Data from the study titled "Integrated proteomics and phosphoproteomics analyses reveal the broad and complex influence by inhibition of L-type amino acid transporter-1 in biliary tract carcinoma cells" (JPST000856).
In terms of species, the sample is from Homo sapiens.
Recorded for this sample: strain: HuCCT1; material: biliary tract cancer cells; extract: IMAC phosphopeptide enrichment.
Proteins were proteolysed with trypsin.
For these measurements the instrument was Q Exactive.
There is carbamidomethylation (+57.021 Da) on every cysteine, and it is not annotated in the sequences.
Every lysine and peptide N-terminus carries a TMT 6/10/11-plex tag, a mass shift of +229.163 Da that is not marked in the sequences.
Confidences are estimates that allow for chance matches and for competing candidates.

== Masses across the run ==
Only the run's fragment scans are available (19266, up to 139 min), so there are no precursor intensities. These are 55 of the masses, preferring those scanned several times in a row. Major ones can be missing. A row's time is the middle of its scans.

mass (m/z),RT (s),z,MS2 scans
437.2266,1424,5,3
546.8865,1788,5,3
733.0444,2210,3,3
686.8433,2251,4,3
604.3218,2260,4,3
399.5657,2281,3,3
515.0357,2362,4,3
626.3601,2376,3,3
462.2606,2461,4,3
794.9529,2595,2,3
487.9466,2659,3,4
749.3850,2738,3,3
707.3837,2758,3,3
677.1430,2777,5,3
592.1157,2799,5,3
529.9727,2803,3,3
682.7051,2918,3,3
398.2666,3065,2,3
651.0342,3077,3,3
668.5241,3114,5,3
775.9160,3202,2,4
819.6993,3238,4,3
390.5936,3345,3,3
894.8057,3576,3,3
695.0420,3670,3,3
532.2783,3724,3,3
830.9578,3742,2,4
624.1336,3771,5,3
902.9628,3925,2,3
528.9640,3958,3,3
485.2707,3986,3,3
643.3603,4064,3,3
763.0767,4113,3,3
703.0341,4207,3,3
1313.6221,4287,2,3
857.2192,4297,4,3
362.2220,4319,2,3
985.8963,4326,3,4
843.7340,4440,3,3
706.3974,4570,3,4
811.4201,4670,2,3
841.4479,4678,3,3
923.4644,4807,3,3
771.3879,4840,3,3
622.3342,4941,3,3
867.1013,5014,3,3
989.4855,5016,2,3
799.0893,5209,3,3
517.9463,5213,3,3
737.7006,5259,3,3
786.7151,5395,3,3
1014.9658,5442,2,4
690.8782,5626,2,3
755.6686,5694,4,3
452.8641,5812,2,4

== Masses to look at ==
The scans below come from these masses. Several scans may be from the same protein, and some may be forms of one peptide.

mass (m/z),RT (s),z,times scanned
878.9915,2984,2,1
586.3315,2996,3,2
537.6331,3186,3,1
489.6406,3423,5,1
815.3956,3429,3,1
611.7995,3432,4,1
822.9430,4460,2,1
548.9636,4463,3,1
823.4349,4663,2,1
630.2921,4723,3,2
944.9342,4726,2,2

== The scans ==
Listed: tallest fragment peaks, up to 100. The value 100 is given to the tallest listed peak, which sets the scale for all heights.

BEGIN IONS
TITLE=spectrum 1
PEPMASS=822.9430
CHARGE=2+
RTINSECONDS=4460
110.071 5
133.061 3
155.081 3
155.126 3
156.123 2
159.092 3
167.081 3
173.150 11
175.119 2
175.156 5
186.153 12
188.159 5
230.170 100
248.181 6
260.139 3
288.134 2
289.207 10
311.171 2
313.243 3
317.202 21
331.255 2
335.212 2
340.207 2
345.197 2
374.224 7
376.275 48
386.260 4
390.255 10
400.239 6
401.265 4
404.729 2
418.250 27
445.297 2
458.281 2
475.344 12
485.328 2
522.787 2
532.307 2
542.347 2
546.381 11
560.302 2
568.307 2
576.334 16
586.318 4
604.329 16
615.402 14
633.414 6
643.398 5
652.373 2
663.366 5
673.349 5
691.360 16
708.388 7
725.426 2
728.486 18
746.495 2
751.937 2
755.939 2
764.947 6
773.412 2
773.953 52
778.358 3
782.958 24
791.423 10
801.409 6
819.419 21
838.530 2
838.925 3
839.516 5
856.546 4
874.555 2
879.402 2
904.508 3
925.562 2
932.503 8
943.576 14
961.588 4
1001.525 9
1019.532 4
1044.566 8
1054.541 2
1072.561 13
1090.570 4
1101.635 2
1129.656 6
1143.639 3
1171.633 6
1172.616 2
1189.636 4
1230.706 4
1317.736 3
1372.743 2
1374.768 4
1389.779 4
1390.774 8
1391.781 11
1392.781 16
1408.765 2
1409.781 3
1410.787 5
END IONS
Ranking:
#1 STWSQLS(+79.97)AVK [99%]
Ion assignments: 376.275 (y(1)), 475.344 (y(2)), 546.381 (y(3)), 317.202 (b(1)), 418.250 (b(2)), 604.329 (b(3)), 691.360 (b(4)), 819.419 (b(5)), 932.503 (b(6)), 615.402 (y(4)-H3PO4), 728.486 (y(5)-H3PO4), 404.729 (y(5)-H2O++), 856.546 (y(6)-H3PO4), 943.576 (y(7)-H3PO4), 1129.656 (y(8)-H3PO4), 1230.706 (y(9)-H3PO4), 400.239 (b(2)-H2O), 586.318 (b(3)-H2O), 673.349 (b(4)-H2O), 801.409 (b(5)-H2O), 1001.525 (b(7)-H3PO4), 1072.561 (b(8)-H3PO4), 1171.633 (b(9)-H3PO4), 289.207 (a(1)), 390.255 (a(2)), 576.334 (a(3)), 663.366 (a(4)), 791.423 (a(5)), 904.508 (a(6)), 773.953 (p-H3PO4++), 260.139 (int. TW-CO), 288.134 (int. TW), 159.092 (immonium W), 230.170 (intact tag)

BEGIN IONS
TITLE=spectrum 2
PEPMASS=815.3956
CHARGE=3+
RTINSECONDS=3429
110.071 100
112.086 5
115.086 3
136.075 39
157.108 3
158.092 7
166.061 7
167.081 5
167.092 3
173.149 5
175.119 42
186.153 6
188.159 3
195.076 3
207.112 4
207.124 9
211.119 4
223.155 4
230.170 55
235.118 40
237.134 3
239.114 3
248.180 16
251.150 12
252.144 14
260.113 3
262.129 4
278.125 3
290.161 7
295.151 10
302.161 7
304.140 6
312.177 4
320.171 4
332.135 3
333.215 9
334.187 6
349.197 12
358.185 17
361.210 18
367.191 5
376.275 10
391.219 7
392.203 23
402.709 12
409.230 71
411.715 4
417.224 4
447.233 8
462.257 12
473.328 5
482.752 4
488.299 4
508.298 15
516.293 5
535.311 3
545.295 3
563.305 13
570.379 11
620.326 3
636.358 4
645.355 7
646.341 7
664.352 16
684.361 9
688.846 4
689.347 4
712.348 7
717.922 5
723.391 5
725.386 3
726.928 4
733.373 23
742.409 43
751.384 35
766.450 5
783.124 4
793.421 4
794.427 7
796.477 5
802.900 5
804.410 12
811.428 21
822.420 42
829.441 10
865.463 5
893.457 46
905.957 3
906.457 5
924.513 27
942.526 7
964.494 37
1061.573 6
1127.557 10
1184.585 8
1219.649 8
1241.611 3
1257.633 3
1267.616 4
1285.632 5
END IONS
Ranking:
#1 MTTTSAAAYGTHLS(+79.97)PHVPHR [98%]
Ion assignments: 175.119 (y(1)), 312.177 (y(2)), 409.230 (y(3)), 508.298 (y(4)), 645.355 (y(5)), 742.409 (y(6)), 361.210 (b(1)), 462.257 (b(2)), 563.305 (b(3)), 664.352 (b(4)), 751.384 (b(5)), 822.420 (b(6)), 893.457 (b(7)), 964.494 (b(8)), 1127.557 (b(9)), 1184.585 (b(10)), 1285.632 (b(11)), 157.108 (y(1)-H2O), 158.092 (y(1)-NH3), 295.151 (y(2)-NH3), 391.219 (y(3)-H2O), 392.203 (y(3)-NH3), 725.386 (y(6)-NH3), 811.428 (y(7)-H3PO4), 924.513 (y(8)-H3PO4), 1061.573 (y(9)-H3PO4), 1219.649 (y(11)-H3PO4), 545.295 (b(3)-H2O), 646.341 (b(4)-H2O), 733.373 (b(5)-H2O), 804.410 (b(6)-H2O), 1267.616 (b(11)-H2O), 802.900 (b(14)-H3PO4++), 333.215 (a(1)), 535.311 (a(3)), 636.358 (a(4)), 723.391 (a(5)), 794.427 (a(6)), 865.463 (a(7)), 1257.633 (a(11)), 207.124 (int. PH-CO), 211.119 (int. TH-CO), 223.155 (int. HL-CO), 235.118 (int. PH), 237.134 (int. HV), 239.114 (int. TH), 251.150 (int. HL), 334.187 (int. PHV), 110.071 (immonium H), 112.086 (immonium R-NH3), 136.075 (immonium Y), 230.170 (intact tag)

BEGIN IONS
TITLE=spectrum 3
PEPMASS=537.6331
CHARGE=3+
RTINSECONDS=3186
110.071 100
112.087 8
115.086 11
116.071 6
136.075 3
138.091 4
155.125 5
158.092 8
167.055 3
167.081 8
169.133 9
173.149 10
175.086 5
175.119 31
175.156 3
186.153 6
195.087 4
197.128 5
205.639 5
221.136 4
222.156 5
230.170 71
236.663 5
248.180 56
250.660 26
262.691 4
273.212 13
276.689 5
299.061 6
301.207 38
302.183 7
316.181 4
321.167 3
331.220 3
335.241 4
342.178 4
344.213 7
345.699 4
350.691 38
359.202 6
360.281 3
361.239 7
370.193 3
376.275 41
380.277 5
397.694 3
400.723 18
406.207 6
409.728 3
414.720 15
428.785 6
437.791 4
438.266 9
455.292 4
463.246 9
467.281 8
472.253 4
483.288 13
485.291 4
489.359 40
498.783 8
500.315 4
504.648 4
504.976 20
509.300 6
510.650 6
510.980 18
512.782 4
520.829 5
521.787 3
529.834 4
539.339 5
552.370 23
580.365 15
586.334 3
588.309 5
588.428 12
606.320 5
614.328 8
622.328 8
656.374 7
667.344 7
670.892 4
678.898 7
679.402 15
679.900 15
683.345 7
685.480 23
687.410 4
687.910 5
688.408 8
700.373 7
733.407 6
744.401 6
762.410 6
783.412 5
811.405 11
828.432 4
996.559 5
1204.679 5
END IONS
Ranking:
#1 NRMS(+79.97)QPVLK [99%]
Ion assignments: 376.275 (y(1)), 489.359 (y(2)), 588.428 (y(3)), 685.480 (y(4)), 344.213 (b(1)), 500.315 (b(2)), 250.660 (b(2)++), 316.181 (b(3)++), 483.288 (b(2)-NH3), 614.328 (b(3)-NH3), 700.373 (b(4)-H3PO4), 350.691 (b(4)-H3PO4++), 828.432 (b(5)-H3PO4), 414.720 (b(5)-H3PO4++), 463.246 (b(6)-H3PO4++), 512.782 (b(7)-H3PO4++), 504.976 (p-H3PO4+++), 112.087 (immonium R-NH3), 230.170 (intact tag)

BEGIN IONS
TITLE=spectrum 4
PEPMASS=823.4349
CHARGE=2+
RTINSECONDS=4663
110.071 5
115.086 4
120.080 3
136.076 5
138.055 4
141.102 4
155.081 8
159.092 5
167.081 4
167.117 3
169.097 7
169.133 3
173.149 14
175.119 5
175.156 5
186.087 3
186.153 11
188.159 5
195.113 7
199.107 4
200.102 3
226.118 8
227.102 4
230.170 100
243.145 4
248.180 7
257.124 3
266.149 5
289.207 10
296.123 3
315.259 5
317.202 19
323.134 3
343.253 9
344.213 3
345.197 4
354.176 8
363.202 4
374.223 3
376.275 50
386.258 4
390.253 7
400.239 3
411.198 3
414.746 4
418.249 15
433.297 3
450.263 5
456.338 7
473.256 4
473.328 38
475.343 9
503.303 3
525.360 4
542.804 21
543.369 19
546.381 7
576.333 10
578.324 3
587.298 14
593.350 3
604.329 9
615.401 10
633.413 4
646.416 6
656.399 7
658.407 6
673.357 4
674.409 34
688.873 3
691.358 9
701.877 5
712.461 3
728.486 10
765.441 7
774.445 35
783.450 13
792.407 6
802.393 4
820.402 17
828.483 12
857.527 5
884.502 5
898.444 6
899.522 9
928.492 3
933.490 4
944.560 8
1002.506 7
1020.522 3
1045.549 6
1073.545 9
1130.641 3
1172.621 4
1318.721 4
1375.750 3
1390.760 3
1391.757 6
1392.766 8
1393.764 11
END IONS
Relative to scan 1, the neutral mass is about 0.98 Da heavier. Recurring here: that scan's b(1), b(2), b(3), b(4), y(1), y(2) and y(3). Shifted by that mass: that scan's b(5) to 820.402, b(6) to 933.490.
Ranking:
#1 STWSQ(+0.98)LS(+79.97)AVK [90%]
Ion assignments: 376.275 (y(1)), 475.343 (y(2)), 546.381 (y(3)), 317.202 (b(1)), 418.249 (b(2)), 604.329 (b(3)), 691.358 (b(4)), 820.402 (b(5)), 933.490 (b(6)), 615.401 (y(4)-H3PO4), 728.486 (y(5)-H3PO4), 857.527 (y(6)-H3PO4), 944.560 (y(7)-H3PO4), 1130.641 (y(8)-H3PO4), 400.239 (b(2)-H2O), 802.393 (b(5)-H2O), 1002.506 (b(7)-H3PO4), 1073.545 (b(8)-H3PO4), 1172.621 (b(9)-H3PO4), 289.207 (a(1)), 390.253 (a(2)), 576.333 (a(3)), 792.407 (a(5)), 774.445 (p-H3PO4++), 159.092 (immonium W), 230.170 (intact tag)

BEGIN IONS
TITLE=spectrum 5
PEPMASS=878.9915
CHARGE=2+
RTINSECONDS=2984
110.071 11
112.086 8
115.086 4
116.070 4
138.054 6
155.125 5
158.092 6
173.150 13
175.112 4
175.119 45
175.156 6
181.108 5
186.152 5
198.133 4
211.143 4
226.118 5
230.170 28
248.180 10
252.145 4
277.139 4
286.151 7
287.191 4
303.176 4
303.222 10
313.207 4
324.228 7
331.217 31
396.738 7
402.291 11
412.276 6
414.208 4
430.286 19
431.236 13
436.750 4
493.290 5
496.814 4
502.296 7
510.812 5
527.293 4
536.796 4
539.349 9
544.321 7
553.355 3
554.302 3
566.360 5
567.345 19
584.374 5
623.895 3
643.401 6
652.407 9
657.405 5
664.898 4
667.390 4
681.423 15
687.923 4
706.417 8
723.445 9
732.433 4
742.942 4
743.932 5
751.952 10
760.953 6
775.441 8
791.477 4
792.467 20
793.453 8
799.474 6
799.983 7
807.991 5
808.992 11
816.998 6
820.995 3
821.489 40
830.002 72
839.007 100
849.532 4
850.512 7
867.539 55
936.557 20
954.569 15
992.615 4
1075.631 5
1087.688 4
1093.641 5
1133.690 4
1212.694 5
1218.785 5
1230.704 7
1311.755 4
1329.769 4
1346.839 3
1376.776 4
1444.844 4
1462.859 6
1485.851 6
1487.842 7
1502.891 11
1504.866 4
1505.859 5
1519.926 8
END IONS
Ranking:
#1 TVHRS(+79.97)PLLLGAQR [99%]
Ion assignments: 175.119 (y(1)), 303.176 (y(2)), 431.236 (y(4)), 544.321 (y(5)), 657.405 (y(6)), 867.539 (y(8)), 331.217 (b(1)), 430.286 (b(2)), 567.345 (b(3)), 723.445 (b(4)), 158.092 (y(1)-NH3), 286.151 (y(2)-NH3), 414.208 (y(4)-NH3), 527.293 (y(5)-NH3), 850.512 (y(8)-NH3), 936.557 (y(9)-H3PO4), 664.898 (y(12)-H3PO4++), 412.276 (b(2)-H2O), 706.417 (b(4)-NH3), 792.467 (b(5)-H3PO4), 643.401 (b(10)-H3PO4++), 742.942 (b(12)-H3PO4++), 303.222 (a(1)), 402.291 (a(2)), 539.349 (a(3)), 830.002 (p-H3PO4++), 211.143 (int. PL), 324.228 (int. PLL), 110.071 (immonium H), 112.086 (immonium R-NH3), 230.170 (intact tag)

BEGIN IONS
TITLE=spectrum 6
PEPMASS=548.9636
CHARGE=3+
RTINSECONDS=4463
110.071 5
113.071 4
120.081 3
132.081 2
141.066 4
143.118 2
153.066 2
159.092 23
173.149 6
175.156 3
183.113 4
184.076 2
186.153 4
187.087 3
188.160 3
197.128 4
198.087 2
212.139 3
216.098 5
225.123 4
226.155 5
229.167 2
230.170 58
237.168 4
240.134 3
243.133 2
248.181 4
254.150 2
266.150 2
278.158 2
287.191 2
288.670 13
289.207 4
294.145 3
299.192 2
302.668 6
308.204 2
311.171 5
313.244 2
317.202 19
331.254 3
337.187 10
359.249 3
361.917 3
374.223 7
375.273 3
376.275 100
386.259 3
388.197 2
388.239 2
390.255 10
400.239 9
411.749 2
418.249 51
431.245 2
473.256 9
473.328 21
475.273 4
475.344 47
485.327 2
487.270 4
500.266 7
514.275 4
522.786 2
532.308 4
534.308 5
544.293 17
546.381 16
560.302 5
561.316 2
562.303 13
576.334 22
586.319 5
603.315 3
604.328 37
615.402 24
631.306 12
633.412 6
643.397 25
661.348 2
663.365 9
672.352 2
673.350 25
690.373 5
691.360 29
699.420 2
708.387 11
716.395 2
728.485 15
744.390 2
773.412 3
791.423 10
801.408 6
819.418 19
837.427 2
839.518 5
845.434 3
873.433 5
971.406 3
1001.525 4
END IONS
Same neutral mass as scan 1, at another charge and at about the same time. Shared peaks include that scan's b(1), b(2), b(3), b(4), b(5), y(1), y(2) and y(3).
Ranking:
#1 STWSQLS(+79.97)AVK [99%]
Ion assignments: 376.275 (y(1)), 475.344 (y(2)), 546.381 (y(3)), 317.202 (b(1)), 418.249 (b(2)), 604.328 (b(3)), 691.360 (b(4)), 819.418 (b(5)), 359.249 (y(1)-NH3), 615.402 (y(4)-H3PO4), 308.204 (y(4)-H3PO4++), 728.485 (y(5)-H3PO4), 400.239 (b(2)-H2O), 586.319 (b(3)-H2O), 673.350 (b(4)-H2O), 801.408 (b(5)-H2O), 1001.525 (b(7)-H3PO4), 289.207 (a(1)), 390.255 (a(2)), 576.334 (a(3)), 663.365 (a(4)), 791.423 (a(5)), 198.087 (int. SQ-H2O), 216.098 (int. SQ), 159.092 (immonium W), 230.170 (intact tag)

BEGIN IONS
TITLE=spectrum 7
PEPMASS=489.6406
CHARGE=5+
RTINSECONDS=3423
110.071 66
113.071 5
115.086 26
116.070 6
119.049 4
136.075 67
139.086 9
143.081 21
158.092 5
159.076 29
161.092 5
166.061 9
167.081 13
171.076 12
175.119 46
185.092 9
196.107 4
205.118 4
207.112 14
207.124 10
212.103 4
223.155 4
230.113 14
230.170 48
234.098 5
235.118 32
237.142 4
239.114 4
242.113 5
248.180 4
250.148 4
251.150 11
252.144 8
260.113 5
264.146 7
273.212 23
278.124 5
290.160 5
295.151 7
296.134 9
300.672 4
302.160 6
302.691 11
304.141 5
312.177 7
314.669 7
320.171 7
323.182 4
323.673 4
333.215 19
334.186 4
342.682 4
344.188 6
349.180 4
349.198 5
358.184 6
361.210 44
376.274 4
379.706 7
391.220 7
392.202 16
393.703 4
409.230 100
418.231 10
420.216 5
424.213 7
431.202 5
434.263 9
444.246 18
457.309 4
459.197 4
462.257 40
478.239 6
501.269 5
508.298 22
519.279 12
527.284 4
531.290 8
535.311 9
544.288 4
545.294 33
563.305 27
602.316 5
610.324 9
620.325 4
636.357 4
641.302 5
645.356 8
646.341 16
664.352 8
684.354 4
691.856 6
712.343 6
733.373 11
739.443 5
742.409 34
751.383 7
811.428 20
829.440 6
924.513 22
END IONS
The same neutral mass as scan 2, in a different charge state and at about the same time. Shared peaks include scan 2's b(4), b(5), y(1), y(2), y(3), y(4), y(5) and y(6).
Ranking:
#1 MTTTSAAAYGTHLS(+79.97)PHVPHR [98%]
Ion assignments: 175.119 (y(1)), 312.177 (y(2)), 409.230 (y(3)), 205.118 (y(3)++), 508.298 (y(4)), 645.356 (y(5)), 323.182 (y(5)++), 742.409 (y(6)), 361.210 (b(1)), 462.257 (b(2)), 563.305 (b(3)), 664.352 (b(4)), 751.383 (b(5)), 158.092 (y(1)-NH3), 295.151 (y(2)-NH3), 391.220 (y(3)-H2O), 392.202 (y(3)-NH3), 314.669 (y(5)-NH3++), 811.428 (y(7)-H3PO4), 924.513 (y(8)-H3PO4), 531.290 (y(9)-H3PO4++), 610.324 (y(11)-H3PO4++), 691.856 (y(12)-H3PO4++), 444.246 (b(2)-H2O), 545.294 (b(3)-H2O), 646.341 (b(4)-H2O), 733.373 (b(5)-H2O), 333.215 (a(1)), 434.263 (a(2)), 535.311 (a(3)), 636.357 (a(4)), 115.086 (int. AA-CO), 143.081 (int. AA), 159.076 (int. SA), 207.124 (int. PH-CO), 212.103 (int. SAA-H2O), 223.155 (int. HL-CO), 230.113 (int. SAA), 235.118 (int. PH), 239.114 (int. TH), 251.150 (int. HL), 278.124 (int. GTH-H2O), 296.134 (int. GTH), 334.186 (int. PHV), 459.197 (int. YGTH), 110.071 (immonium H), 136.075 (immonium Y), 230.170 (intact tag)

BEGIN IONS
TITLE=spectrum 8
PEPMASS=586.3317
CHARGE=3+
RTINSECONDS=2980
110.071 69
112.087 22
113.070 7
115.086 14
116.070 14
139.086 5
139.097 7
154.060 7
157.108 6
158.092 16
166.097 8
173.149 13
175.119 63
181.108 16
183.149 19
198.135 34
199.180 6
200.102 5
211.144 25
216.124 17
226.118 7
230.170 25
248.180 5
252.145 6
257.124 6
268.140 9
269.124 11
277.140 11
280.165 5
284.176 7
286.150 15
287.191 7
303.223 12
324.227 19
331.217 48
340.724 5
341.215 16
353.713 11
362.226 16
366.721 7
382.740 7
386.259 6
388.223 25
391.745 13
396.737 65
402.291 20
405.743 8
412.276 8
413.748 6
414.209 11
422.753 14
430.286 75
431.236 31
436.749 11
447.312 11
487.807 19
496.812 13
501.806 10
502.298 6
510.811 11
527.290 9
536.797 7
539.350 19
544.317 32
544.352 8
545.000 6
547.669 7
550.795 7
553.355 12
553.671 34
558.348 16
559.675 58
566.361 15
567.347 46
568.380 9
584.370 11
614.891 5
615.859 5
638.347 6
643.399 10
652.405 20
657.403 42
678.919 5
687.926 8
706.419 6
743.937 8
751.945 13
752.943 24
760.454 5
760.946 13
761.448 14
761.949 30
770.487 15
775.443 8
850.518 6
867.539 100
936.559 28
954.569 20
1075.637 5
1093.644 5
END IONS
Same neutral mass as scan 5, at another charge and at about the same time. The peaks in common include that scan's b(1), b(2), b(3), y(1), y(4), y(5), y(6) and y(8).
Ranking:
#1 TVHRS(+79.97)PLLLGAQR [99%]
Ion assignments: 175.119 (y(1)), 431.236 (y(4)), 216.124 (y(4)++), 544.317 (y(5)), 657.403 (y(6)), 770.487 (y(7)), 867.539 (y(8)), 331.217 (b(1)), 430.286 (b(2)), 567.347 (b(3)), 284.176 (b(3)++), 362.226 (b(4)++), 550.795 (b(7)++), 157.108 (y(1)-H2O), 158.092 (y(1)-NH3), 286.150 (y(2)-NH3), 414.209 (y(4)-NH3), 527.290 (y(5)-NH3), 850.518 (y(8)-NH3), 936.559 (y(9)-H3PO4), 412.276 (b(2)-H2O), 706.419 (b(4)-NH3), 353.713 (b(4)-NH3++), 396.737 (b(5)-H3PO4++), 501.806 (b(7)-H3PO4++), 558.348 (b(8)-H3PO4++), 614.891 (b(9)-H3PO4++), 643.399 (b(10)-H3PO4++), 678.919 (b(11)-H3PO4++), 303.223 (a(1)), 402.291 (a(2)), 539.350 (a(3)), 553.671 (p-H3PO4+++), 183.149 (int. PL-CO), 200.102 (int. AQ), 211.144 (int. PL), 257.124 (int. GAQ), 324.227 (int. PLL), 110.071 (immonium H), 112.087 (immonium R-NH3), 230.170 (intact tag)

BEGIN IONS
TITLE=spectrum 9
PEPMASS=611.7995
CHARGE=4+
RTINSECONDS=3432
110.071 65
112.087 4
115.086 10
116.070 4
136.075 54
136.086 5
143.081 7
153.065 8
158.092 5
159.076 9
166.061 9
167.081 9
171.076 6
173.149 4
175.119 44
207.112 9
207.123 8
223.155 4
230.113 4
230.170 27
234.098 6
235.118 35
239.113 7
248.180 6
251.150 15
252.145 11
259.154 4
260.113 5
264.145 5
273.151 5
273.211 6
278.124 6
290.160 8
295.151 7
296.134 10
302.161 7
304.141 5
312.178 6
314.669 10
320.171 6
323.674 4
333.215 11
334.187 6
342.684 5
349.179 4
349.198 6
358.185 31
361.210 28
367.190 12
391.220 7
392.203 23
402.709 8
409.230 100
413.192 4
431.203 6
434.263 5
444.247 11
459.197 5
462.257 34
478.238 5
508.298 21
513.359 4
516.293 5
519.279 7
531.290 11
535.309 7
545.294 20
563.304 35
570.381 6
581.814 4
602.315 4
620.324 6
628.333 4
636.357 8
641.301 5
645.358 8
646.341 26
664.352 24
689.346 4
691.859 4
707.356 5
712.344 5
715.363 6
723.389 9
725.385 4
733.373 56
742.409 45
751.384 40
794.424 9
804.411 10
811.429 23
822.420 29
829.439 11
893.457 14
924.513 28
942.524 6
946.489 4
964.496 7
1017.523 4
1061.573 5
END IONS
Same neutral mass as scan 7, at another charge and at about the same time. Shared peaks include scan 7's b(4), b(5), y(1), y(2), y(3), y(4), y(5) and y(6).
Ranking:
#1 MTTTSAAAYGTHLS(+79.97)PHVPHR [98%]
Ion assignments: 175.119 (y(1)), 312.178 (y(2)), 409.230 (y(3)), 508.298 (y(4)), 645.358 (y(5)), 742.409 (y(6)), 361.210 (b(1)), 462.257 (b(2)), 563.304 (b(3)), 664.352 (b(4)), 751.384 (b(5)), 822.420 (b(6)), 893.457 (b(7)), 964.496 (b(8)), 158.092 (y(1)-NH3), 295.151 (y(2)-NH3), 391.220 (y(3)-H2O), 392.203 (y(3)-NH3), 628.333 (y(5)-NH3), 314.669 (y(5)-NH3++), 725.385 (y(6)-NH3), 811.429 (y(7)-H3PO4), 924.513 (y(8)-H3PO4), 1061.573 (y(9)-H3PO4), 531.290 (y(9)-H3PO4++), 581.814 (y(10)-H3PO4++), 691.859 (y(12)-H3PO4++), 444.247 (b(2)-H2O), 545.294 (b(3)-H2O), 646.341 (b(4)-H2O), 733.373 (b(5)-H2O), 804.411 (b(6)-H2O), 946.489 (b(8)-H2O), 333.215 (a(1)), 434.263 (a(2)), 535.309 (a(3)), 636.357 (a(4)), 723.389 (a(5)), 794.424 (a(6)), 115.086 (int. AA-CO), 143.081 (int. AA), 159.076 (int. SA), 207.123 (int. PH-CO), 223.155 (int. HL-CO), 230.113 (int. SAA), 235.118 (int. PH), 239.113 (int. TH), 251.150 (int. HL), 278.124 (int. GTH-H2O), 296.134 (int. GTH), 334.187 (int. PHV), 459.197 (int. YGTH), 110.071 (immonium H), 112.087 (immonium R-NH3), 136.075 (immonium Y), 230.170 (intact tag)

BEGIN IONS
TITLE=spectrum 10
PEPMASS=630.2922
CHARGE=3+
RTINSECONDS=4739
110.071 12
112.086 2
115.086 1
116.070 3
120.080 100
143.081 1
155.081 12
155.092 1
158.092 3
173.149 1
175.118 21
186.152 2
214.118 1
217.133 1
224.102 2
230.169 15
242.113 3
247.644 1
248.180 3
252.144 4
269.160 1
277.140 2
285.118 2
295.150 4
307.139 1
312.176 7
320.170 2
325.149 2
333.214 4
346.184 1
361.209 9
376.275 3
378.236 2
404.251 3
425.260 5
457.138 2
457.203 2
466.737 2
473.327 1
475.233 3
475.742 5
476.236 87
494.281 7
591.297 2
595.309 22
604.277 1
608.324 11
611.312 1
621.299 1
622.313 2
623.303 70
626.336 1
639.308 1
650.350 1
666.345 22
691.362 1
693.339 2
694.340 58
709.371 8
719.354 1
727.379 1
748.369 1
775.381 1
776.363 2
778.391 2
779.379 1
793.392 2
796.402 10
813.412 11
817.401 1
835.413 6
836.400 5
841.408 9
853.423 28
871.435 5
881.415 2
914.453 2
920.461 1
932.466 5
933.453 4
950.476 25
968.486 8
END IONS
Ranking:
#1 MDFAFPGSTNS(+79.97)LHR [90%]
#2 MDFAFPGS(+79.97)TNSLHR [5%]
Localization is not certain.
Ion assignments (first sequence): 175.118 (y(1)), 312.176 (y(2)), 425.260 (y(3)), 361.209 (b(1)), 476.236 (b(2)), 623.303 (b(3)), 694.340 (b(4)), 841.408 (b(5)), 158.092 (y(1)-NH3), 295.150 (y(2)-NH3), 494.281 (y(4)-H3PO4), 247.644 (y(4)-H3PO4++), 608.324 (y(5)-H3PO4), 709.371 (y(6)-H3PO4), 796.402 (y(7)-H3PO4), 853.423 (y(8)-H3PO4), 950.476 (y(9)-H3PO4), 475.742 (y(9)-H3PO4++), 333.214 (a(1)), 595.309 (a(3)), 666.345 (a(4)), 813.412 (a(5)), 155.081 (int. PG), 224.102 (int. PGS-H2O), 242.113 (int. PGS), 457.203 (int. PGSTN), 110.071 (immonium H), 112.086 (immonium R-NH3), 120.080 (immonium F), 230.169 (intact tag)

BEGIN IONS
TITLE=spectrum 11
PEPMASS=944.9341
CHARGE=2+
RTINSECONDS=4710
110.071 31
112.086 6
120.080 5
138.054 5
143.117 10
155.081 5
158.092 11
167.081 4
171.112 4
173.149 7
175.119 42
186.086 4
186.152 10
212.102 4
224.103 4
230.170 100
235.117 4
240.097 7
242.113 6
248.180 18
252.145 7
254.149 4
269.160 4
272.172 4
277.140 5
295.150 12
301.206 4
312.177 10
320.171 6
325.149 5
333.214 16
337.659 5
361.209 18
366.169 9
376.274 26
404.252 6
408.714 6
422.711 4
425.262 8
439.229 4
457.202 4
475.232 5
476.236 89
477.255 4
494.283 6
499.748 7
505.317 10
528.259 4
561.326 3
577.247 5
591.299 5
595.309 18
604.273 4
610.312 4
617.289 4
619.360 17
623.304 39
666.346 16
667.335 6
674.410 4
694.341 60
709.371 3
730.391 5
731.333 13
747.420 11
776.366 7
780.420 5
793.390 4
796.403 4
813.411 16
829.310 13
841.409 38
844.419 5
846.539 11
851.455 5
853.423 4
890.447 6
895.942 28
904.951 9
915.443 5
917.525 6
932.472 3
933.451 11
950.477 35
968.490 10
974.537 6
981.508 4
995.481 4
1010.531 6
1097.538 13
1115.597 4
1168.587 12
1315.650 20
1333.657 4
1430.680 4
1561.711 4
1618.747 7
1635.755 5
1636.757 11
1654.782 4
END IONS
Same neutral mass as scan 10, in a different charge state and at about the same time. Shared peaks include scan 10's b(1), b(2), b(3), b(4), b(5), y(1), y(2) and y(3).
Ranking:
#1 MDFAFPGSTNS(+79.97)LHR [85%]
#2 MDFAFPGST(+79.97)NSLHR [10%]
Localization is not certain.
Ion assignments (first sequence): 175.119 (y(1)), 312.177 (y(2)), 425.262 (y(3)), 361.209 (b(1)), 476.236 (b(2)), 623.304 (b(3)), 694.341 (b(4)), 841.409 (b(5)), 995.481 (b(7)), 158.092 (y(1)-NH3), 295.150 (y(2)-NH3), 494.283 (y(4)-H3PO4), 709.371 (y(6)-H3PO4), 796.403 (y(7)-H3PO4), 853.423 (y(8)-H3PO4), 950.477 (y(9)-H3PO4), 1097.538 (y(10)-H3PO4), 1168.587 (y(11)-H3PO4), 1315.650 (y(12)-H3PO4), 1430.680 (y(13)-H3PO4), 333.214 (a(1)), 595.309 (a(3)), 666.346 (a(4)), 813.411 (a(5)), 895.942 (p-H3PO4++), 155.081 (int. PG), 224.103 (int. PGS-H2O), 242.113 (int. PGS), 457.202 (int. PGSTN), 110.071 (immonium H), 112.086 (immonium R-NH3), 120.080 (immonium F), 230.170 (intact tag)

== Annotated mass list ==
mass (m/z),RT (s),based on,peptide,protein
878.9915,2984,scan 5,TVHRS(+79.97)PLLLGAQR,ARHGEF26
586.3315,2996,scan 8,TVHRS(+79.97)PLLLGAQR,ARHGEF26
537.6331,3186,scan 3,NRMS(+79.97)QPVLK,ARHGEF26
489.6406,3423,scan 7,MTTTSAAAYGTHLS(+79.97)PHVPHR,ITGB4
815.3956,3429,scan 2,MTTTSAAAYGTHLS(+79.97)PHVPHR,ITGB4
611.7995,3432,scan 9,MTTTSAAAYGTHLS(+79.97)PHVPHR,ITGB4
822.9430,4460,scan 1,STWSQLS(+79.97)AVK,ARHGEF26
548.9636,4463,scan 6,STWSQLS(+79.97)AVK,ARHGEF26
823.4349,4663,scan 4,STWSQ(+0.98)LS(+79.97)AVK,ARHGEF26
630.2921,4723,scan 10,MDFAFPGSTNS(+79.97)LHR (site uncertain),ITGB4
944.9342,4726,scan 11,MDFAFPGSTNS(+79.97)LHR (site uncertain),ITGB4

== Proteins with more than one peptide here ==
- Scans 1, 3, 4, 5, 6 and 8: 3 peptides of Rho guanine nucleotide exchange factor 26 (ARHGEF26, Q96DR7). These scans cover residues 76-88, 337-345 and 416-425 of its 871 residues.
- Scans 2, 7, 9, 10 and 11: 2 peptides of Integrin beta-4 (ITGB4, P16144). These scans cover residues 1447-1480 of its 1822 residues.